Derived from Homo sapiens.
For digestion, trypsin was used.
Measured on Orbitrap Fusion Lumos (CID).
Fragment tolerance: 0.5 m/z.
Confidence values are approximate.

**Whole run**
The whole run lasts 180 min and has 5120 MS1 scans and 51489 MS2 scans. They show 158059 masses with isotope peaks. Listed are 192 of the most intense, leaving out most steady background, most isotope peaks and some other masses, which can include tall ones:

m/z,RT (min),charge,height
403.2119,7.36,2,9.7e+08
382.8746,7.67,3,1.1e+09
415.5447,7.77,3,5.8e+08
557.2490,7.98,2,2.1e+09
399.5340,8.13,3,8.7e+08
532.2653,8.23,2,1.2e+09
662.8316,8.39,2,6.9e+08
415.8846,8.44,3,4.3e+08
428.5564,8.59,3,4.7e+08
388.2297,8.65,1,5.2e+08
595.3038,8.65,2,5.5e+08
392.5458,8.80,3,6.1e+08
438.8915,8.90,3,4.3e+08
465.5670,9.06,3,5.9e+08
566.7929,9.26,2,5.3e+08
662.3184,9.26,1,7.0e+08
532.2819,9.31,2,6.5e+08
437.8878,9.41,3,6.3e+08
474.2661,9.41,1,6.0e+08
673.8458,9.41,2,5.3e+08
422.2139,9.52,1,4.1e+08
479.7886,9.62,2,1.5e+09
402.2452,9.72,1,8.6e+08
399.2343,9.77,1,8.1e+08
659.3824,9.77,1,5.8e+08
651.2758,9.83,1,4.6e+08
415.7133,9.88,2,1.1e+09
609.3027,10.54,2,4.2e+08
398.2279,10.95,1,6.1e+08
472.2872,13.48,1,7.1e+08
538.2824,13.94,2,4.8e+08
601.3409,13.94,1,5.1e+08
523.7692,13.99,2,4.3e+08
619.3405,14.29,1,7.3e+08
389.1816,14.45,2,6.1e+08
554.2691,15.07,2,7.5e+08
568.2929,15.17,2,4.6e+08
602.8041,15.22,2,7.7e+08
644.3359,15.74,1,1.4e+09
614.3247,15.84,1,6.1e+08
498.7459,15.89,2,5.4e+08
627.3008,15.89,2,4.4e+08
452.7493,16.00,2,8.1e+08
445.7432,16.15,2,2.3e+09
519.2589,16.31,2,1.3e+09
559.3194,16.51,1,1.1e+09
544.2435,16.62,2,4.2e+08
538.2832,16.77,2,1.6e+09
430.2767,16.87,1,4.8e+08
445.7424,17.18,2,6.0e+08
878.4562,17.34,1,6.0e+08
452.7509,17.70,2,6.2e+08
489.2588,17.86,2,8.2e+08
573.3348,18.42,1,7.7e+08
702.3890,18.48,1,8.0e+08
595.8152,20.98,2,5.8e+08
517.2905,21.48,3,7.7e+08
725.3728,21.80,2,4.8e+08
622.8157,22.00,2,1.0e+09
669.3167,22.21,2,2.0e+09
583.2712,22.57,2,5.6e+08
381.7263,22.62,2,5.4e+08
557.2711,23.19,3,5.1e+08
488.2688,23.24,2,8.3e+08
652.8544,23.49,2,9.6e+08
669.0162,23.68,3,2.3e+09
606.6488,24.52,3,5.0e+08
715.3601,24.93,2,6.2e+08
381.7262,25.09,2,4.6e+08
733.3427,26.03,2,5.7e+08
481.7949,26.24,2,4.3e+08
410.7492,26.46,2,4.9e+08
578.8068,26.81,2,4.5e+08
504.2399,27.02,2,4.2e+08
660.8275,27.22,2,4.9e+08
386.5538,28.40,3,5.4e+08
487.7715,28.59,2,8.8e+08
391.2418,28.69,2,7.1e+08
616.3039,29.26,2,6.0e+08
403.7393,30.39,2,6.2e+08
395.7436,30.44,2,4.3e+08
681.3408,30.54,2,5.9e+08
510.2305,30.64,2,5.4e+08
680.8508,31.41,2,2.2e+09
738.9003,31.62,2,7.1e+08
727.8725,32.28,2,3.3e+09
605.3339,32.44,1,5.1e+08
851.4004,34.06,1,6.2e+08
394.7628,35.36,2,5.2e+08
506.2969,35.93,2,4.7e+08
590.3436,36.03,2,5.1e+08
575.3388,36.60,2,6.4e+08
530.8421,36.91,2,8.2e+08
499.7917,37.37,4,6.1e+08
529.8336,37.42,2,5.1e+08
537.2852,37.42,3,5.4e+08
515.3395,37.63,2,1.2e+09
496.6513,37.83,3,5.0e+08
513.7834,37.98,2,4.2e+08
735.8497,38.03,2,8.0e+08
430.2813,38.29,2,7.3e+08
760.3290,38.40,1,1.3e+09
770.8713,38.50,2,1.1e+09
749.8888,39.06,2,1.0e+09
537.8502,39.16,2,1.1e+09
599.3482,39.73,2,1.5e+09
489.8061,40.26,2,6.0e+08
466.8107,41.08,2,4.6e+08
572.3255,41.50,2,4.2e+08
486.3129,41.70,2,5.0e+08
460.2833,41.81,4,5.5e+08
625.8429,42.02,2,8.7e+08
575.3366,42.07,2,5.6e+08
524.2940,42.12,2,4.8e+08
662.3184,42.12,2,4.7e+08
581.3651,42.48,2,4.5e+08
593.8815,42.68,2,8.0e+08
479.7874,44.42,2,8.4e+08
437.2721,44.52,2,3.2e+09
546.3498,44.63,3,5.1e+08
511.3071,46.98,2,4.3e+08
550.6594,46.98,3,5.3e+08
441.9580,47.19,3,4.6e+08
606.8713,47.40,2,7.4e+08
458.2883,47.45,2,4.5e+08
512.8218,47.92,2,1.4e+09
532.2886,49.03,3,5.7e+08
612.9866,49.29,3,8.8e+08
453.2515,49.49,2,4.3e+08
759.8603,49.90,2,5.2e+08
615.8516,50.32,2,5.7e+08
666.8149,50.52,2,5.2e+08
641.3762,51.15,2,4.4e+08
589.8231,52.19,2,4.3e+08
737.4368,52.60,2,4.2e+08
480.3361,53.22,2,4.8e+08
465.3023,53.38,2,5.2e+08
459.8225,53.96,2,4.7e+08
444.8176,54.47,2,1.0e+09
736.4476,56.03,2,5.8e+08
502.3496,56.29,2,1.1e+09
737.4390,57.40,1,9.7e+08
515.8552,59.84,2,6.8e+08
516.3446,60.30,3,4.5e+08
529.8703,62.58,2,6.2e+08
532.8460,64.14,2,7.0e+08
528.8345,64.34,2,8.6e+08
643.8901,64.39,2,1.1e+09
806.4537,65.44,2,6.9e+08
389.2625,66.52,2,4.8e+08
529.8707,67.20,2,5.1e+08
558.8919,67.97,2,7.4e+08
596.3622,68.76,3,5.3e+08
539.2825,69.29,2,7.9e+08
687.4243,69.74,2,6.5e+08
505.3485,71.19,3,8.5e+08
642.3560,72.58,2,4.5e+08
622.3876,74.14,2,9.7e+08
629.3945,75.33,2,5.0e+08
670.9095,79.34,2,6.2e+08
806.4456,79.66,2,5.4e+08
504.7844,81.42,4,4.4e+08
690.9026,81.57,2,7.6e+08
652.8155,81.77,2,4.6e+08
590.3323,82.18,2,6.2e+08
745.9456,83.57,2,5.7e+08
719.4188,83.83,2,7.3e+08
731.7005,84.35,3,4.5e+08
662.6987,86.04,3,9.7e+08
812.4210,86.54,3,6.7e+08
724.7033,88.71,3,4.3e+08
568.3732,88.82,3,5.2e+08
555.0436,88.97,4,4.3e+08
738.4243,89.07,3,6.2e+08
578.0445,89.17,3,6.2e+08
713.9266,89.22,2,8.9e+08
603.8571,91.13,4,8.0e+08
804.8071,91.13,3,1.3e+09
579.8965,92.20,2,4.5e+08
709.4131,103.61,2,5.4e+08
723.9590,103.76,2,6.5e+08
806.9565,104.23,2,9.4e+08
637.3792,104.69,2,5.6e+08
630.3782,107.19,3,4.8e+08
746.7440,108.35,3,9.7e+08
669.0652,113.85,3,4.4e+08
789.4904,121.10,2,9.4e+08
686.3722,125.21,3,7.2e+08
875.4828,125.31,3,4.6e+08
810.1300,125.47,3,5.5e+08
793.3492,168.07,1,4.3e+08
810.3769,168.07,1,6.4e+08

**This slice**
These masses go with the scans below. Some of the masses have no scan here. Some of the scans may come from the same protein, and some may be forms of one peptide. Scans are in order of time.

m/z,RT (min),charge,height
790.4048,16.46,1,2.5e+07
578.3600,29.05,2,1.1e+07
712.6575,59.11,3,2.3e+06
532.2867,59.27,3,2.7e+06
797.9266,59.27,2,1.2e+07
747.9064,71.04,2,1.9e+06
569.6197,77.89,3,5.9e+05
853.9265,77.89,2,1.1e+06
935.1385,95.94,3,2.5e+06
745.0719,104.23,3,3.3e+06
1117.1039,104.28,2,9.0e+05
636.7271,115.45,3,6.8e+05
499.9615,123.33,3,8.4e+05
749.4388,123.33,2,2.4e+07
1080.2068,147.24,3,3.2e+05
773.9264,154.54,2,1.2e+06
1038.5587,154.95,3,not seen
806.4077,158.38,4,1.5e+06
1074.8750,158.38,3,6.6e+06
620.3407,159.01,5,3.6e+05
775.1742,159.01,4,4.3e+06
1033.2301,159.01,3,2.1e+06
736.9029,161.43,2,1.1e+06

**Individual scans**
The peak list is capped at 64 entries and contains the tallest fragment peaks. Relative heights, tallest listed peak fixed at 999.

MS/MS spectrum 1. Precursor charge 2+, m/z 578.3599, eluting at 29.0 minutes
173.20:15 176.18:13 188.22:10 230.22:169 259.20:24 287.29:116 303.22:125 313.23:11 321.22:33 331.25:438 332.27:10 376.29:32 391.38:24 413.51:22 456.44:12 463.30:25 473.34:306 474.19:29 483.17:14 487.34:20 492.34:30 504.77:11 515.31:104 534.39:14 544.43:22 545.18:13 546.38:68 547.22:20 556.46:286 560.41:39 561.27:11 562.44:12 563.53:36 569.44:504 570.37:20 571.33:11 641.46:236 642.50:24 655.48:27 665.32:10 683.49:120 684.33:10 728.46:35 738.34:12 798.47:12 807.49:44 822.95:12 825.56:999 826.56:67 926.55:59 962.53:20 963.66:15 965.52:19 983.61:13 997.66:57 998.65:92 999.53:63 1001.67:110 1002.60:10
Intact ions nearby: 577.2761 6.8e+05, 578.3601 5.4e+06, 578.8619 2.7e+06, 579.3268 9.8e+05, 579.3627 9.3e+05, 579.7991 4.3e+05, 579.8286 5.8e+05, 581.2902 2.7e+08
Fragment assignments:
  376.29 y1 +K[+229.1629]
  473.34 y2 +P
  544.43 y3 +A
  641.46 y4 +P
  321.22 y4²⁺
  728.46 y5 +S
  825.56 y6 +P
  413.51 y6²⁺
  331.25 b1 +[+229.1629]-T
  515.31 b3 +PS
  683.49 b5 +PA
  807.49 y6-H2O
  303.22 a1
  487.34 a3
  655.48 a5
  569.44 precursor-H2O²⁺
  474.19 y2+i
  642.50 y4+i
  684.33 b5+i
  826.56 y6+i
Sequence: [+229.1629]-TPSPAPK[+229.1629]
Posterior probability: 0.99
Next best: none
Protein: Isoform 2 of 28S rRNA (cytosine-C(5))-methyltransferase (NSUN5, Q96P11-2) (or a close relative)

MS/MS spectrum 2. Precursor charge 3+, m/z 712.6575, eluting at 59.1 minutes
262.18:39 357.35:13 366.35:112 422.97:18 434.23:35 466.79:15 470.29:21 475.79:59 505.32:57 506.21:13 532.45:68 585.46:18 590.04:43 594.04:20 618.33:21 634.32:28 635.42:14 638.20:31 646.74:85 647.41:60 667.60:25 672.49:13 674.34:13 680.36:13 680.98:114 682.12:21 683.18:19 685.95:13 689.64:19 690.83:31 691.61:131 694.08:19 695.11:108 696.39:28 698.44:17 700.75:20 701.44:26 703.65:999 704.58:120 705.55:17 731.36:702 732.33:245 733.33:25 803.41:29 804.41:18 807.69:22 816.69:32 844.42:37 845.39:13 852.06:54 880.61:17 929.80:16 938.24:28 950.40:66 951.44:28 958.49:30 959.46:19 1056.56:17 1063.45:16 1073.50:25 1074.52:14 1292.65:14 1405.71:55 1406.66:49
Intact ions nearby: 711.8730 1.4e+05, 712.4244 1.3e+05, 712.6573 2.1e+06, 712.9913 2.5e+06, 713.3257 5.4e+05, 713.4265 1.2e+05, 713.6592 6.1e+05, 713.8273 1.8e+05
Fragment assignments:
  262.18 y2 +SR
  434.23 y4 +GD
  505.32 y5 +A
  634.32 y6 +E
  731.36 y7 +P
  366.35 y7²⁺
  844.42 y8 +L
  958.49 y9 +N
  1073.50 y10 +D
  667.60 y12²⁺ +M[+15.9949]L
  674.34 b4
  803.41 b5 +E
  950.40 b6 +M[+15.9949]
  646.74 b9²⁺ +LDN
  1405.71 b10 +L
  703.65 b10²⁺
  506.21 y5+i
  635.42 y6+i
  732.33 y7+i
  804.41 b5+i
  845.39 y8+i
  951.44 b6+i
  959.46 y9+i
  1074.52 y10+i
  1406.66 b10+i
Sequence: [+229.1629]-ADEEEM[+15.9949]LDNLPEAGDSR
Posterior probability: 0.99
Next best: none
Protein: Ubiquitin-conjugating enzyme E2 T (UBE2T, Q9NPD8)

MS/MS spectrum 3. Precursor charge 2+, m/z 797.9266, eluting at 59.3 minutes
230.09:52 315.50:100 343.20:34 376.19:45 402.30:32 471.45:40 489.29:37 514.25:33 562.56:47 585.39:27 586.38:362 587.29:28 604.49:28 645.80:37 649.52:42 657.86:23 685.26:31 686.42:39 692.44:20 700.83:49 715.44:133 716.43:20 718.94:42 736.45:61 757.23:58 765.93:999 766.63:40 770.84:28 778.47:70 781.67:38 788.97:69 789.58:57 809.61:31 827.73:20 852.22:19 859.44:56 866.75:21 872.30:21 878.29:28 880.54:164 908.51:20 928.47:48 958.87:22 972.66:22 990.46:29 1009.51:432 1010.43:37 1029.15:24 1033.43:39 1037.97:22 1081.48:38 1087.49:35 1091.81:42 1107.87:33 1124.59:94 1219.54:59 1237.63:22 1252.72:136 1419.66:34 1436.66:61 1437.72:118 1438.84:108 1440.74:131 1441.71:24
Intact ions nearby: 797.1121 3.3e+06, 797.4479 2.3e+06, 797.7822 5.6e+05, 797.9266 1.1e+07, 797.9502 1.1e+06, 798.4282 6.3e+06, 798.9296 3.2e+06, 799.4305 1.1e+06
Fragment assignments:
  376.19 y1 +K[+229.1629]
  649.52 y3 +SW
  736.45 y4 +S
  880.54 y6 +GS
  1009.51 y7 +E
  1124.59 y8 +D
  1252.72 y9 +Q
  343.20 b1 +[+229.1629]-L
  471.45 b2 +Q
  586.38 b3 +D
  715.44 b4 +E
  859.44 b6 +GS
  1033.43 b8 +SS
  1219.54 b9 +W
  928.47 b7-H2O
  315.50 a1
  788.97 precursor-H2O²⁺
  587.29 b3+i
  716.43 b4+i
  1010.43 y7+i
Sequence: [+229.1629]-LQDEGSSSWK[+229.1629]
Posterior probability: 0.99
Next best: none
Protein: Acetyl-coenzyme A transporter 1 (SLC33A1, O00400)

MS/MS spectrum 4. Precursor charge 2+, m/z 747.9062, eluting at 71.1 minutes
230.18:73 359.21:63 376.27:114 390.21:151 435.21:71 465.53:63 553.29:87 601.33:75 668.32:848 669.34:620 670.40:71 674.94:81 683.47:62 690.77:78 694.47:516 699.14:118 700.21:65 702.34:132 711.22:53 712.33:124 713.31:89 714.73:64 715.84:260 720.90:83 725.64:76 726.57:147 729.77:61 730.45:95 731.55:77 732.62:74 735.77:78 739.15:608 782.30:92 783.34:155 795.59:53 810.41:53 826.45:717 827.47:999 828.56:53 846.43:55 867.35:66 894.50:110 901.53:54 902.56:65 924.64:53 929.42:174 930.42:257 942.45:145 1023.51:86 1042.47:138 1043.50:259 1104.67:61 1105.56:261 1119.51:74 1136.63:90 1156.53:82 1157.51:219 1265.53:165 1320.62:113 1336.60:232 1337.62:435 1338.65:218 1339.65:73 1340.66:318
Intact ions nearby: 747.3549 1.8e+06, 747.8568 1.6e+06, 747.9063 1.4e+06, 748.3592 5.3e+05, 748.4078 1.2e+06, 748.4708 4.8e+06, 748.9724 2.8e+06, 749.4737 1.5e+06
Fragment assignments:
  376.27 y1 +K[+229.1629]
  894.50 y5
  1023.51 y6 +E
  1136.63 y7 +I
  601.33 b3 +[+229.1629]-EIE
  846.43 b5 +NM
  739.15 precursor-H2O²⁺
Sequence: [+229.1629]-EIENMC[+57.0215]LK[+229.1629]
Posterior probability: 0.90
Next best: none
Protein: Centromere protein F (CENPF, P49454)

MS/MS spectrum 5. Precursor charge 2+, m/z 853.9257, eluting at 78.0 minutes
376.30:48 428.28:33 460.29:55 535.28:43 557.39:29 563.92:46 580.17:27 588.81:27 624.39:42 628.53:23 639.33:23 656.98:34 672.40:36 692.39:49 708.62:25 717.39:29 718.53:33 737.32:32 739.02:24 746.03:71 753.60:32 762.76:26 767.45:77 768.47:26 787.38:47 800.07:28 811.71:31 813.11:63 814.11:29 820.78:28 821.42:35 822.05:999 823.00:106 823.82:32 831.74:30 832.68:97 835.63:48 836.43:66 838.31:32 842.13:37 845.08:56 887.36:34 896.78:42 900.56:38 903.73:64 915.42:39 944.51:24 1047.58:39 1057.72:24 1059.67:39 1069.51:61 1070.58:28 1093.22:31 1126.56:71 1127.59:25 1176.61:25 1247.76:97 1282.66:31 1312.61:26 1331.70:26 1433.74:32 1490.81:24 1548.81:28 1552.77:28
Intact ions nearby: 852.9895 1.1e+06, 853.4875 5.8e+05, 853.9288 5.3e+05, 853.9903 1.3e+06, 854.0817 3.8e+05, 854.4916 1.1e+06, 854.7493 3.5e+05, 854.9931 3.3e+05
Fragment assignments:
  376.30 y1 +K[+229.1629]
  900.56 y6
  1047.58 y7 +F
  1247.76 y9 +SL
  624.39 y9²⁺
  460.29 b2 +[+229.1629]-DD
  1331.70 b10
  845.08 precursor-H2O²⁺
Sequence: [+229.1629]-DDSLFGSC[+57.0215]YGK[+229.1629]
Posterior probability: 0.90
Next best: none
Protein: Suppressor of cytokine signaling 6 (SOCS6, O14544)

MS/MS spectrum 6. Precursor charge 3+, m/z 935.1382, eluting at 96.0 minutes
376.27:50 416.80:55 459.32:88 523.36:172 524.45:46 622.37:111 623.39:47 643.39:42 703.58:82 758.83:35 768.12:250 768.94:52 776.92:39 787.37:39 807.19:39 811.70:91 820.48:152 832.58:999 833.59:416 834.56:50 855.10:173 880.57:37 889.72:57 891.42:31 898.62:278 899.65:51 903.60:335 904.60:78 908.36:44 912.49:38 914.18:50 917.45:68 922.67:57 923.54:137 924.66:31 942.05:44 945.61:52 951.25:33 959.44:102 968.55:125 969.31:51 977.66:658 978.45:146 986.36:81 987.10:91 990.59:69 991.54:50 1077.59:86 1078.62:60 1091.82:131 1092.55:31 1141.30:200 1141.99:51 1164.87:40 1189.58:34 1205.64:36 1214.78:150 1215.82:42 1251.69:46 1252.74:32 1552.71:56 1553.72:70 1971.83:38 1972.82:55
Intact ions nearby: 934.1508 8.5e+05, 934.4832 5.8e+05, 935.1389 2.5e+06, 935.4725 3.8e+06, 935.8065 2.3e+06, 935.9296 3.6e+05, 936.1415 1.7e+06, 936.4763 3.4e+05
Fragment assignments:
  376.27 y1 +K[+229.1629]
  523.36 y2 +F
  622.37 y3 +V
  832.58 y5 +PI
  416.80 y5²⁺
  903.60 y6 +A
  990.59 y7 +S
  1077.59 y8 +S
  1251.69 y10 +SS
  459.32 b3 +[+229.1629]-AGT
  643.39 b5 +PS
  787.37 b7 +GS
  945.61 b9 +SA
  1189.58 b11 +DE
  703.58 b13²⁺ +DT
  1552.71 b14 +F
  776.92 b14²⁺
  820.48 b15²⁺ +S
  1971.83 b19
  986.36 b19²⁺
  1091.82 b21²⁺ +PI
  1141.30 b22²⁺ +V
  768.12 b14-H2O²⁺
  811.70 b15-H2O²⁺
  855.10 b16-H2O²⁺
  898.62 b17-H2O²⁺
  942.05 b18-H2O²⁺
  977.66 b19-H2O²⁺
  1205.64 b23-H2O²⁺
  1214.78 b23²⁺ or y22-H2O²⁺
  524.45 y2+i
  623.39 y3+i
  833.59 y5+i
  904.60 y6+i
  991.54 y7+i
  1078.62 y8+i
  1252.74 y10+i
  1972.82 b19+i
Sequence: [+229.1629]-AGTPSGSSADEDTFSSSSAPIVFK[+229.1629]
Posterior probability: 0.99
Next best: none
Protein: Suppressor of cytokine signaling 6 (SOCS6, O14544)

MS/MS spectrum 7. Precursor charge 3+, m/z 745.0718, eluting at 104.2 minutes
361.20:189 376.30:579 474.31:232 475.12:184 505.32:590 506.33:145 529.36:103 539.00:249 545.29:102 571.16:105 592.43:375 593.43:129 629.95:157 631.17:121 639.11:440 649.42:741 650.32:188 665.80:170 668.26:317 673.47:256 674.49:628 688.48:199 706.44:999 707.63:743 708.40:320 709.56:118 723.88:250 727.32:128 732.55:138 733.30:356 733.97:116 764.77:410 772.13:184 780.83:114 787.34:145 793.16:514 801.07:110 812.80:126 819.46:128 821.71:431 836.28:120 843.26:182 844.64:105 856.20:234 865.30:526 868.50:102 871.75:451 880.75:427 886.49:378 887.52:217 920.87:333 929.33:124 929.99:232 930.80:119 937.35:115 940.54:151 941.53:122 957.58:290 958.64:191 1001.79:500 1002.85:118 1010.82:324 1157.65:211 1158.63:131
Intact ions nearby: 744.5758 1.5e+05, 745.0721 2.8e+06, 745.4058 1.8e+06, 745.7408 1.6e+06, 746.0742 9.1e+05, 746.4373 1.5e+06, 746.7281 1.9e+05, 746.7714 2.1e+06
Fragment assignments:
  376.30 y1 +K[+229.1629]
  505.32 y2 +E
  592.43 y3 +S
  649.42 y4 +G
  706.44 y5 +G
  819.46 y6 +L
  539.00 y8²⁺ +QE
  639.11 y10²⁺ +SL
  674.49 y11²⁺ +A
  723.88 y12²⁺ +V
  780.83 y13²⁺ +N
  880.75 y15²⁺ +AQ
  937.35 y16²⁺ +I
  1010.82 y17²⁺ +F
  361.20 b3 +NVF
  474.31 b4 +I
  545.29 b5 +A
  673.47 b6 +Q
  886.49 b8 +NV
  957.58 b9 +A
  1157.65 b11 +SL
  764.77 b14²⁺ +QEL
  793.16 b15²⁺ +G
  821.71 b16²⁺ +G
  865.30 b17²⁺ +S
  868.50 b8-H2O
  856.20 b17-H2O²⁺
  506.33 y2+i
  593.43 y3+i
  650.32 y4+i
  887.52 b8+i
  958.64 b9+i
  1158.63 b11+i
Sequence: NVFIAQNVASLQELGGSEK[+229.1629]
Posterior probability: 0.99
Next best: none
Protein: E3 ubiquitin-protein ligase UBR4 (UBR4, Q5T4S7)

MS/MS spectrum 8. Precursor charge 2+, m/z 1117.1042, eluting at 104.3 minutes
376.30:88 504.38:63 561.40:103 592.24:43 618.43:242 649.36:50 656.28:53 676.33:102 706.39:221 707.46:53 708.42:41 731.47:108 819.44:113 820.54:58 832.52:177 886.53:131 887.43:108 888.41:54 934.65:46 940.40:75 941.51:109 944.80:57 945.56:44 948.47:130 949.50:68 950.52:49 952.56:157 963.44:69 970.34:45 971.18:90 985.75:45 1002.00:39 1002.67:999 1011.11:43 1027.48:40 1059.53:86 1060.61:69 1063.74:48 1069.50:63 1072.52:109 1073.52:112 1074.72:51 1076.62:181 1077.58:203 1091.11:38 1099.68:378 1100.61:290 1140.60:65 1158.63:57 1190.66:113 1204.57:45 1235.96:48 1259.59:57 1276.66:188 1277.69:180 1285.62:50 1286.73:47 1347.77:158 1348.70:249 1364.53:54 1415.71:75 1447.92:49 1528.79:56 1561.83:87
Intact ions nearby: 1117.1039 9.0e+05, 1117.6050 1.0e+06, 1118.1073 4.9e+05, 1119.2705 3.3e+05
Same neutral mass as scan 7, at another charge and at about the same time. Shared peaks include that scan's b8, y1, y3, y4, y5 and y6.
Fragment assignments:
  376.30 y1 +K[+229.1629]
  592.24 y3 +SE
  649.36 y4 +G
  706.39 y5 +G
  819.44 y6 +L
  948.47 y7 +E
  1076.62 y8 +Q
  1276.66 y10 +SL
  1347.77 y11 +A
  886.53 b8
  1285.62 b12
  1059.53 y8-NH3
  1259.59 y10-NH3
  656.28 b6-NH3
  940.40 b9-NH3
  1027.48 b10-NH3
  1140.60 b11-NH3
  707.46 y5+i
  820.54 y6+i
  949.50 y7+i
  1060.61 y8-NH3+i
  1277.69 y10+i
  1286.73 b12+i
Sequence: NVFIAQNVASLQELGGSEK[+229.1629]
Posterior probability: 0.99
Next best: none
Protein: E3 ubiquitin-protein ligase UBR4 (UBR4, Q5T4S7)

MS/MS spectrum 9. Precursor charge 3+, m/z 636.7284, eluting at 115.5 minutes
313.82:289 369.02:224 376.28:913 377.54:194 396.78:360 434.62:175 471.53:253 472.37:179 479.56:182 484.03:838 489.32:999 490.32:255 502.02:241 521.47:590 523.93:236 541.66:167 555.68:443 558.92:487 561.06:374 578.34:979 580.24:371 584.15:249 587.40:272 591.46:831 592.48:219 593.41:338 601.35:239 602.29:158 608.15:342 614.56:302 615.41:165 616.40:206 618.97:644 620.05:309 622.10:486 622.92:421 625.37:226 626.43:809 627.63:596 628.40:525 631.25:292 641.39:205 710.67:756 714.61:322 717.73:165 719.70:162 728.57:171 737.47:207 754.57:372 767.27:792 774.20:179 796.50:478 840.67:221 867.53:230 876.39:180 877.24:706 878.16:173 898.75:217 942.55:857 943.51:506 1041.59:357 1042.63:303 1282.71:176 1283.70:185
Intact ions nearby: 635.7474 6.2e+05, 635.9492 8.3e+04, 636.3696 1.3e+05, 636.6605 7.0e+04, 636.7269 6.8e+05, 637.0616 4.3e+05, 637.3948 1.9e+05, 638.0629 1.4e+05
Fragment assignments:
  376.28 y1 +K[+229.1629]
  489.32 y2 +L
  626.43 y3 +H
  313.82 y3²⁺
  754.57 y4 +Q
  867.53 y5 +L
  484.03 y6²⁺ +V
  541.66 y7²⁺ +D
  719.70 y11²⁺
  641.39 b4
  728.57 b5 +S
  942.55 b7 +VD
  1041.59 b8 +V
  521.47 b8²⁺
  578.34 b9²⁺ +L
  1282.71 b10 +Q
  710.67 b11²⁺ +H
  767.27 b12²⁺ +L
  737.47 y4-NH3
  625.37 y9-H2O²⁺
  490.32 y2+i
  943.51 b7+i
Sequence: [+229.1629]-QLGLSVDVLQHLK[+229.1629]
Posterior probability: 0.99
Next best: none
Protein: Protein YAE1 homolog (YAE1, Q9NRH1)

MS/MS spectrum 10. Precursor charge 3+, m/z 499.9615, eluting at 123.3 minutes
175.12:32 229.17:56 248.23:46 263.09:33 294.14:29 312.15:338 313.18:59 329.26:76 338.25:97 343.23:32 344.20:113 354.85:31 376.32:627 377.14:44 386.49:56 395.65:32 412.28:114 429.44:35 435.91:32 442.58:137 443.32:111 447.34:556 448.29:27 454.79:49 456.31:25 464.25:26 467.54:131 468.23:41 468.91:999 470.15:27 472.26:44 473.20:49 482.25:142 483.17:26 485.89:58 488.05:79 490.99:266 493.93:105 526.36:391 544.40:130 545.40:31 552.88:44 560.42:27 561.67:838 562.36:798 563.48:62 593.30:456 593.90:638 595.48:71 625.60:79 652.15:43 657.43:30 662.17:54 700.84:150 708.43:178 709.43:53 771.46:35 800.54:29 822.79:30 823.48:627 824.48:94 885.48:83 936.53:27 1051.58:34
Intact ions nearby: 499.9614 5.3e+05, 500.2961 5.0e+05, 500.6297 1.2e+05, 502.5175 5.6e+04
Fragment assignments:
  376.32 y1 +K[+229.1629]
  447.34 y2 +A
  562.36 y3 +D
  338.25 y4²⁺ +L
  343.23 b1 +[+229.1629]-I
  708.43 b4 +FAF
  354.85 b4²⁺
  823.48 b5 +D
  412.28 b5²⁺
  936.53 b6 +L
  468.91 b6²⁺
  1051.58 b7 +D
  526.36 b7²⁺
  561.67 b8²⁺ +A
  544.40 y3-H2O
  657.43 y4-H2O
  493.93 precursor-H2O³⁺
  377.14 y1+i
  448.29 y2+i
  563.48 y3+i
  709.43 b4+i
  824.48 b5+i
Sequence: [+229.1629]-IFAFDLDAK[+229.1629]
Posterior probability: 0.99
Next best: none
Protein: Isoform 2 of 28S rRNA (cytosine-C(5))-methyltransferase (NSUN5, Q96P11-2) (or a close relative)

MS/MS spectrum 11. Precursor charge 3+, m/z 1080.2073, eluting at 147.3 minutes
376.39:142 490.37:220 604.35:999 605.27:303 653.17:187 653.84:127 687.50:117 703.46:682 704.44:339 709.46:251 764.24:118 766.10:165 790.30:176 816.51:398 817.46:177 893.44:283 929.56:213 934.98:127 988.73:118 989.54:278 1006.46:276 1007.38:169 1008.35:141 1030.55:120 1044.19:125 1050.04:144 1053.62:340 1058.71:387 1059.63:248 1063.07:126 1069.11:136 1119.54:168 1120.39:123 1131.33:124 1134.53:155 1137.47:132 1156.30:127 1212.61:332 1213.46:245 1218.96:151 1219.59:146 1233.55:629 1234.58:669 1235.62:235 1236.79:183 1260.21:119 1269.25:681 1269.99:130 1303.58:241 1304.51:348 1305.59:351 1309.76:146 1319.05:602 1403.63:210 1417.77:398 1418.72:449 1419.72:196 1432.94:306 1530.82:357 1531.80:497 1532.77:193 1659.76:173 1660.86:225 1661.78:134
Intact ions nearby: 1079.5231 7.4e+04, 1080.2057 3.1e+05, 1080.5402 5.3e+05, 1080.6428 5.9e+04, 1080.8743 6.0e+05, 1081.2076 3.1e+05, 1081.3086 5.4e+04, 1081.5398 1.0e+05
Fragment assignments:
  376.39 y1 +K[+229.1629]
  490.37 y2 +N
  604.35 y3 +N
  703.46 y4 +V
  816.51 y5 +L
  929.56 y6 +L
  1058.71 y7 +E
  790.30 y12²⁺
  1134.53 b7
  1233.55 b8 +V
  1417.77 b10 +AL
  1530.82 b11 +L
  766.10 b11²⁺
  1659.76 b12 +E
  1044.19 y17-H2O²⁺
  1304.51 y21²⁺ or b9
  605.27 y3+i
  704.44 y4+i
  817.46 y5+i
  1059.63 y7+i
Sequence: [+229.1629]-IC[+57.0215]QDC[+57.0215]DLVALLEDDSGM[+15.9949]ELLVNNK[+229.1629]
Posterior probability: 0.99
Next best: none
Protein: E3 ubiquitin-protein ligase UBR4 (UBR4, Q5T4S7)

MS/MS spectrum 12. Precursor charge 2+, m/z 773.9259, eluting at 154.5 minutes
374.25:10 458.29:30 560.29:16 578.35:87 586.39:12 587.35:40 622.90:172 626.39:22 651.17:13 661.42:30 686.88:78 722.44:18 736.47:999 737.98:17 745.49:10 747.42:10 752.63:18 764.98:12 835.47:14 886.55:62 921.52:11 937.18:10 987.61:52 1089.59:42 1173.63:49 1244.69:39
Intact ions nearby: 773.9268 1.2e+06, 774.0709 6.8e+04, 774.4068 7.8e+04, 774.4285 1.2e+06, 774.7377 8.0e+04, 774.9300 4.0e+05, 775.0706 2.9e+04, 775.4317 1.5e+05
Fragment assignments:
  374.25 y4
  560.29 y5 +W
  661.42 y6 +T
  1089.59 y10
  458.29 b2 +[+229.1629]-DI
  626.39 b4 +PA
  886.55 b6 +FL
  987.61 b7 +T
  1173.63 b8 +W
  1244.69 b9 +A
  622.90 b9²⁺
Sequence: [+229.1629]-DIPAFLTWAQVG
Posterior probability: 0.99
Next best: none
Protein: Telomerase-binding protein EST1A (SMG6, Q86US8)

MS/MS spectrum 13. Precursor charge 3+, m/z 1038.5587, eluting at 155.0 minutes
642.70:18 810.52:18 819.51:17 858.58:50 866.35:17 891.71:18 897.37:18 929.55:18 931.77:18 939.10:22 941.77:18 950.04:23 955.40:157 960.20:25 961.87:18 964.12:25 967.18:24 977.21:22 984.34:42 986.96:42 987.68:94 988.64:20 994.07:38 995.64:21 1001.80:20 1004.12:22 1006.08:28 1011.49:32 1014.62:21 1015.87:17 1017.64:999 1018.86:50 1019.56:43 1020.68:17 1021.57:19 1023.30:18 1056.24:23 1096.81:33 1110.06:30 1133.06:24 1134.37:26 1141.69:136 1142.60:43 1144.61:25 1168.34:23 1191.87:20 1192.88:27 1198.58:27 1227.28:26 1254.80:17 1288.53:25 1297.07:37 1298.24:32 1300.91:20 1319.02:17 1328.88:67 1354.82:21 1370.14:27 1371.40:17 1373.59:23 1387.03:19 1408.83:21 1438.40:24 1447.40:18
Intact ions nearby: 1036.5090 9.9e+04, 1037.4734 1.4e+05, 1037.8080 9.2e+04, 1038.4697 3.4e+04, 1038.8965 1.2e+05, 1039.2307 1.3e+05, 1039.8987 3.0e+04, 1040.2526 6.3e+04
Fragment assignments:
  858.58 y6
  1141.69 y8 +PW
  977.21 y15²⁺
  1328.88 y21²⁺
  1144.61 b8-NH3
  1142.60 y8+i
Sequence: [+229.1629]-IDM[+15.9949]NLTDLLGELQRDPWPVTQGK[+229.1629]
Posterior probability: 0.90
Next best: none
Protein: Protein transport protein Sec23B (SEC23B, Q15437)

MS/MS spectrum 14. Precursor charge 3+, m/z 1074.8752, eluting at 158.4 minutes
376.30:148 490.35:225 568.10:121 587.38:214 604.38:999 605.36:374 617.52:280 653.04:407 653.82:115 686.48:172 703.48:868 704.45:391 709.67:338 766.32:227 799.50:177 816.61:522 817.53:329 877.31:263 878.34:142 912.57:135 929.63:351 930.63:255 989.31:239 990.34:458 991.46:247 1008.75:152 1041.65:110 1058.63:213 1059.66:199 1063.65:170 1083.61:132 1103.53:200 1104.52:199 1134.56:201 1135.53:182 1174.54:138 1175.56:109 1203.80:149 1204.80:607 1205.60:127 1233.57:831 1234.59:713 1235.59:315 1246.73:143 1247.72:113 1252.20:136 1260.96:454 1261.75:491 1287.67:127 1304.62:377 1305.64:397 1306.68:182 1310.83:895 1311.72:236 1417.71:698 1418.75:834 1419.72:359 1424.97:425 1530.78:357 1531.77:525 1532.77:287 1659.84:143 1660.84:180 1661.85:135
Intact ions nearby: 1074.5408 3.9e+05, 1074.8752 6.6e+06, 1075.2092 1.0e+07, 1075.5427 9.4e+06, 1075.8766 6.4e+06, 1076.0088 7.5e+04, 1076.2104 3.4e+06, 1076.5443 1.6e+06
Relative to scan 11, this peptide measures about 16.00 Da lighter. Recurring here: that scan's b12, y1, y2, y3, y4, y5, y6 and y7.
Fragment assignments:
  376.30 y1 +K[+229.1629]
  490.35 y2 +N
  604.38 y3 +N
  703.48 y4 +V
  816.61 y5 +L
  929.63 y6 +L
  1058.63 y7 +E
  1246.73 y9 +GM
  1134.56 b7
  1233.57 b8 +V
  617.52 b8²⁺
  1304.62 b9 +A
  1417.71 b10 +L
  1530.78 b11 +L
  1659.84 b12 +E
  989.31 b15²⁺ +DDS
  1260.96 b20²⁺
  587.38 y3-NH3
  686.48 y4-NH3
  799.50 y5-NH3
  912.57 y6-NH3
  1041.65 y7-NH3
  1008.75 b16-H2O²⁺
  1287.67 y21-H2O²⁺ or b9-NH3
  605.36 y3+i
  704.45 y4+i
  817.53 y5+i
  930.63 y6+i
  1135.53 b7+i
  1234.59 b8+i
  1247.72 y9+i
  1660.84 b12+i
Sequence: [+229.1629]-IC[+57.0215]QDC[+57.0215]DLVALLEDDSGMELLVNNK[+229.1629]
Posterior probability: 0.99
Next best: none
Protein: E3 ubiquitin-protein ligase UBR4 (UBR4, Q5T4S7)

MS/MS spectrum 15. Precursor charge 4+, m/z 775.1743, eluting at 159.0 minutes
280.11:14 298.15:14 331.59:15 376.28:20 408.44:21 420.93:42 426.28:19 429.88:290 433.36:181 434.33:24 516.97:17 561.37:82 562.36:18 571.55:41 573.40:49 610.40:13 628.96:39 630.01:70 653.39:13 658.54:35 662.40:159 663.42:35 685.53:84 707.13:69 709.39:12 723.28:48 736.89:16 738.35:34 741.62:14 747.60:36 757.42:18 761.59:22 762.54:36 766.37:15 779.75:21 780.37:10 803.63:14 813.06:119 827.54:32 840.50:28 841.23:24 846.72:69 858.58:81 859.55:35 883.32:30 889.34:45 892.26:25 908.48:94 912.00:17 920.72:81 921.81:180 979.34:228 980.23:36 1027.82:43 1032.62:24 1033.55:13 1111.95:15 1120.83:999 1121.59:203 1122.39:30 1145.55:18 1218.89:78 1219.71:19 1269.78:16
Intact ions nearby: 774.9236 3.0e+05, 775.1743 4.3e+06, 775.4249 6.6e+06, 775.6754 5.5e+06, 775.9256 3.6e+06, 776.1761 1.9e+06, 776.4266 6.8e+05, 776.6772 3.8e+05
Fragment assignments:
  376.28 y1 +K[+229.1629]
  433.36 y2 +G
  561.37 y3 +Q
  662.40 y4 +T
  761.59 y5 +V
  858.58 y6 +P
  429.88 y6²⁺
  628.96 y9²⁺ +DPW
  707.13 y10²⁺ +R
  827.54 y12²⁺ +LQ
  892.26 y13²⁺ +E
  920.72 y14²⁺ +G
  1032.62 b7
  779.75 b12²⁺
  921.81 b14²⁺ +QR
  979.34 b15²⁺ +D
  1027.82 b16²⁺ +P
  1120.83 b17²⁺ +W
  1218.89 b19²⁺ +PV
  840.50 y6-H2O
  685.53 b4-H2O
  434.33 y2+i
  562.36 y3+i
  663.42 y4+i
  859.55 y6+i
  1033.55 b7+i
Sequence: [+229.1629]-IDMNLTDLLGELQRDPWPVTQGK[+229.1629]
Posterior probability: 0.99
Next best: none
Protein: Protein transport protein Sec23B (SEC23B, Q15437)

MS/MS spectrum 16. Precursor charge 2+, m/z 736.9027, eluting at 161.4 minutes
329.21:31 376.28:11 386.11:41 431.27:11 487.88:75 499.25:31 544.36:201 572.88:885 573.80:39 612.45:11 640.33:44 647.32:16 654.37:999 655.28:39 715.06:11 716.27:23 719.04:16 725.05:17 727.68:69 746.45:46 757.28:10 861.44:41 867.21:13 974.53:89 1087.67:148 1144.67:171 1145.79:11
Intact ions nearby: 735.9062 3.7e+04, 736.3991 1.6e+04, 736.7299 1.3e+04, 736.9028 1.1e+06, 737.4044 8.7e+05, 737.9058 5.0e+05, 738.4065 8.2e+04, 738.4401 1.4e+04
Fragment assignments:
  329.21 y2 +YF
  386.11 y3 +G
  499.25 y4 +L
  746.45 b5
  861.44 b6 +D
  974.53 b7 +L
  1087.67 b8 +L
  1144.67 b9 +G
  1145.79 b9+i
Sequence: [+229.1629]-AAQFVDLLGYF
Posterior probability: 0.99
Next best: none
Protein: E3 ubiquitin-protein ligase UBR4 (UBR4, Q5T4S7)

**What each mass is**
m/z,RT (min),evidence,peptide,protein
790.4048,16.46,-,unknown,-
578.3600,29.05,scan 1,[+229.1629]-TPSPAPK[+229.1629],NSUN5 (or a close relative)
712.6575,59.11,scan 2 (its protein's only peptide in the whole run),[+229.1629]-ADEEEM[+15.9949]LDNLPEAGDSR,UBE2T (rests on one peptide)
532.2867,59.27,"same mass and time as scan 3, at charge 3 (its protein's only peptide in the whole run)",[+229.1629]-LQDEGSSSWK[+229.1629],SLC33A1 (rests on one peptide)
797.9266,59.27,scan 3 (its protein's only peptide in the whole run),[+229.1629]-LQDEGSSSWK[+229.1629],SLC33A1 (rests on one peptide)
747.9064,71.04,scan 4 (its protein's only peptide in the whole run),[+229.1629]-EIENMC[+57.0215]LK[+229.1629],CENPF (rests on one peptide)
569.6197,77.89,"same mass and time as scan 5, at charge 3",[+229.1629]-DDSLFGSC[+57.0215]YGK[+229.1629],SOCS6
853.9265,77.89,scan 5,[+229.1629]-DDSLFGSC[+57.0215]YGK[+229.1629],SOCS6
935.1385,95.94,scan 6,[+229.1629]-AGTPSGSSADEDTFSSSSAPIVFK[+229.1629],SOCS6
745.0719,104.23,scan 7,NVFIAQNVASLQELGGSEK[+229.1629],UBR4
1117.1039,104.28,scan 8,NVFIAQNVASLQELGGSEK[+229.1629],UBR4
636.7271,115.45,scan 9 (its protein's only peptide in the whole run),[+229.1629]-QLGLSVDVLQHLK[+229.1629],YAE1 (rests on one peptide)
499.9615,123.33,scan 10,[+229.1629]-IFAFDLDAK[+229.1629],NSUN5 (or a close relative)
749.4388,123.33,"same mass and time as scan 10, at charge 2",[+229.1629]-IFAFDLDAK[+229.1629],NSUN5 (or a close relative)
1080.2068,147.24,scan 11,[+229.1629]-IC[+57.0215]QDC[+57.0215]DLVALLEDDSGM[+15.9949]ELLVNNK[+229.1629],UBR4
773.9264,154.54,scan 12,[+229.1629]-DIPAFLTWAQVG,SMG6
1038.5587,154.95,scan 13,[+229.1629]-IDM[+15.9949]NLTDLLGELQRDPWPVTQGK[+229.1629],SEC23B
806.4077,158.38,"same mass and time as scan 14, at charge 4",[+229.1629]-IC[+57.0215]QDC[+57.0215]DLVALLEDDSGMELLVNNK[+229.1629],UBR4
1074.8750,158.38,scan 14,[+229.1629]-IC[+57.0215]QDC[+57.0215]DLVALLEDDSGMELLVNNK[+229.1629],UBR4
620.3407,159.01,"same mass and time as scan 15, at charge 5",[+229.1629]-IDMNLTDLLGELQRDPWPVTQGK[+229.1629],SEC23B
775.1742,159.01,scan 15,[+229.1629]-IDMNLTDLLGELQRDPWPVTQGK[+229.1629],SEC23B
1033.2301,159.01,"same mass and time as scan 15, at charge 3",[+229.1629]-IDMNLTDLLGELQRDPWPVTQGK[+229.1629],SEC23B
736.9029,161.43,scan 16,[+229.1629]-AAQFVDLLGYF,UBR4

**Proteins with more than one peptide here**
- Scans 1 and 10: 2 peptides of Isoform 2 of 28S rRNA (cytosine-C(5))-methyltransferase (NSUN5, Q96P11-2). These scans cover residues 254-262 and 442-448 of its 466 residues. Each could also come from a close relative.
- Scans 5 and 6: 2 peptides of Suppressor of cytokine signaling 6 (SOCS6, O14544). These scans cover residues 39-49 and 91-114 of its 535 residues.
- Scans 7, 8, 11, 14 and 16: 3 peptides of E3 ubiquitin-protein ligase UBR4 (UBR4, Q5T4S7). These scans cover residues 237-255, 3465-3475 and 4390-4413 of its 5183 residues.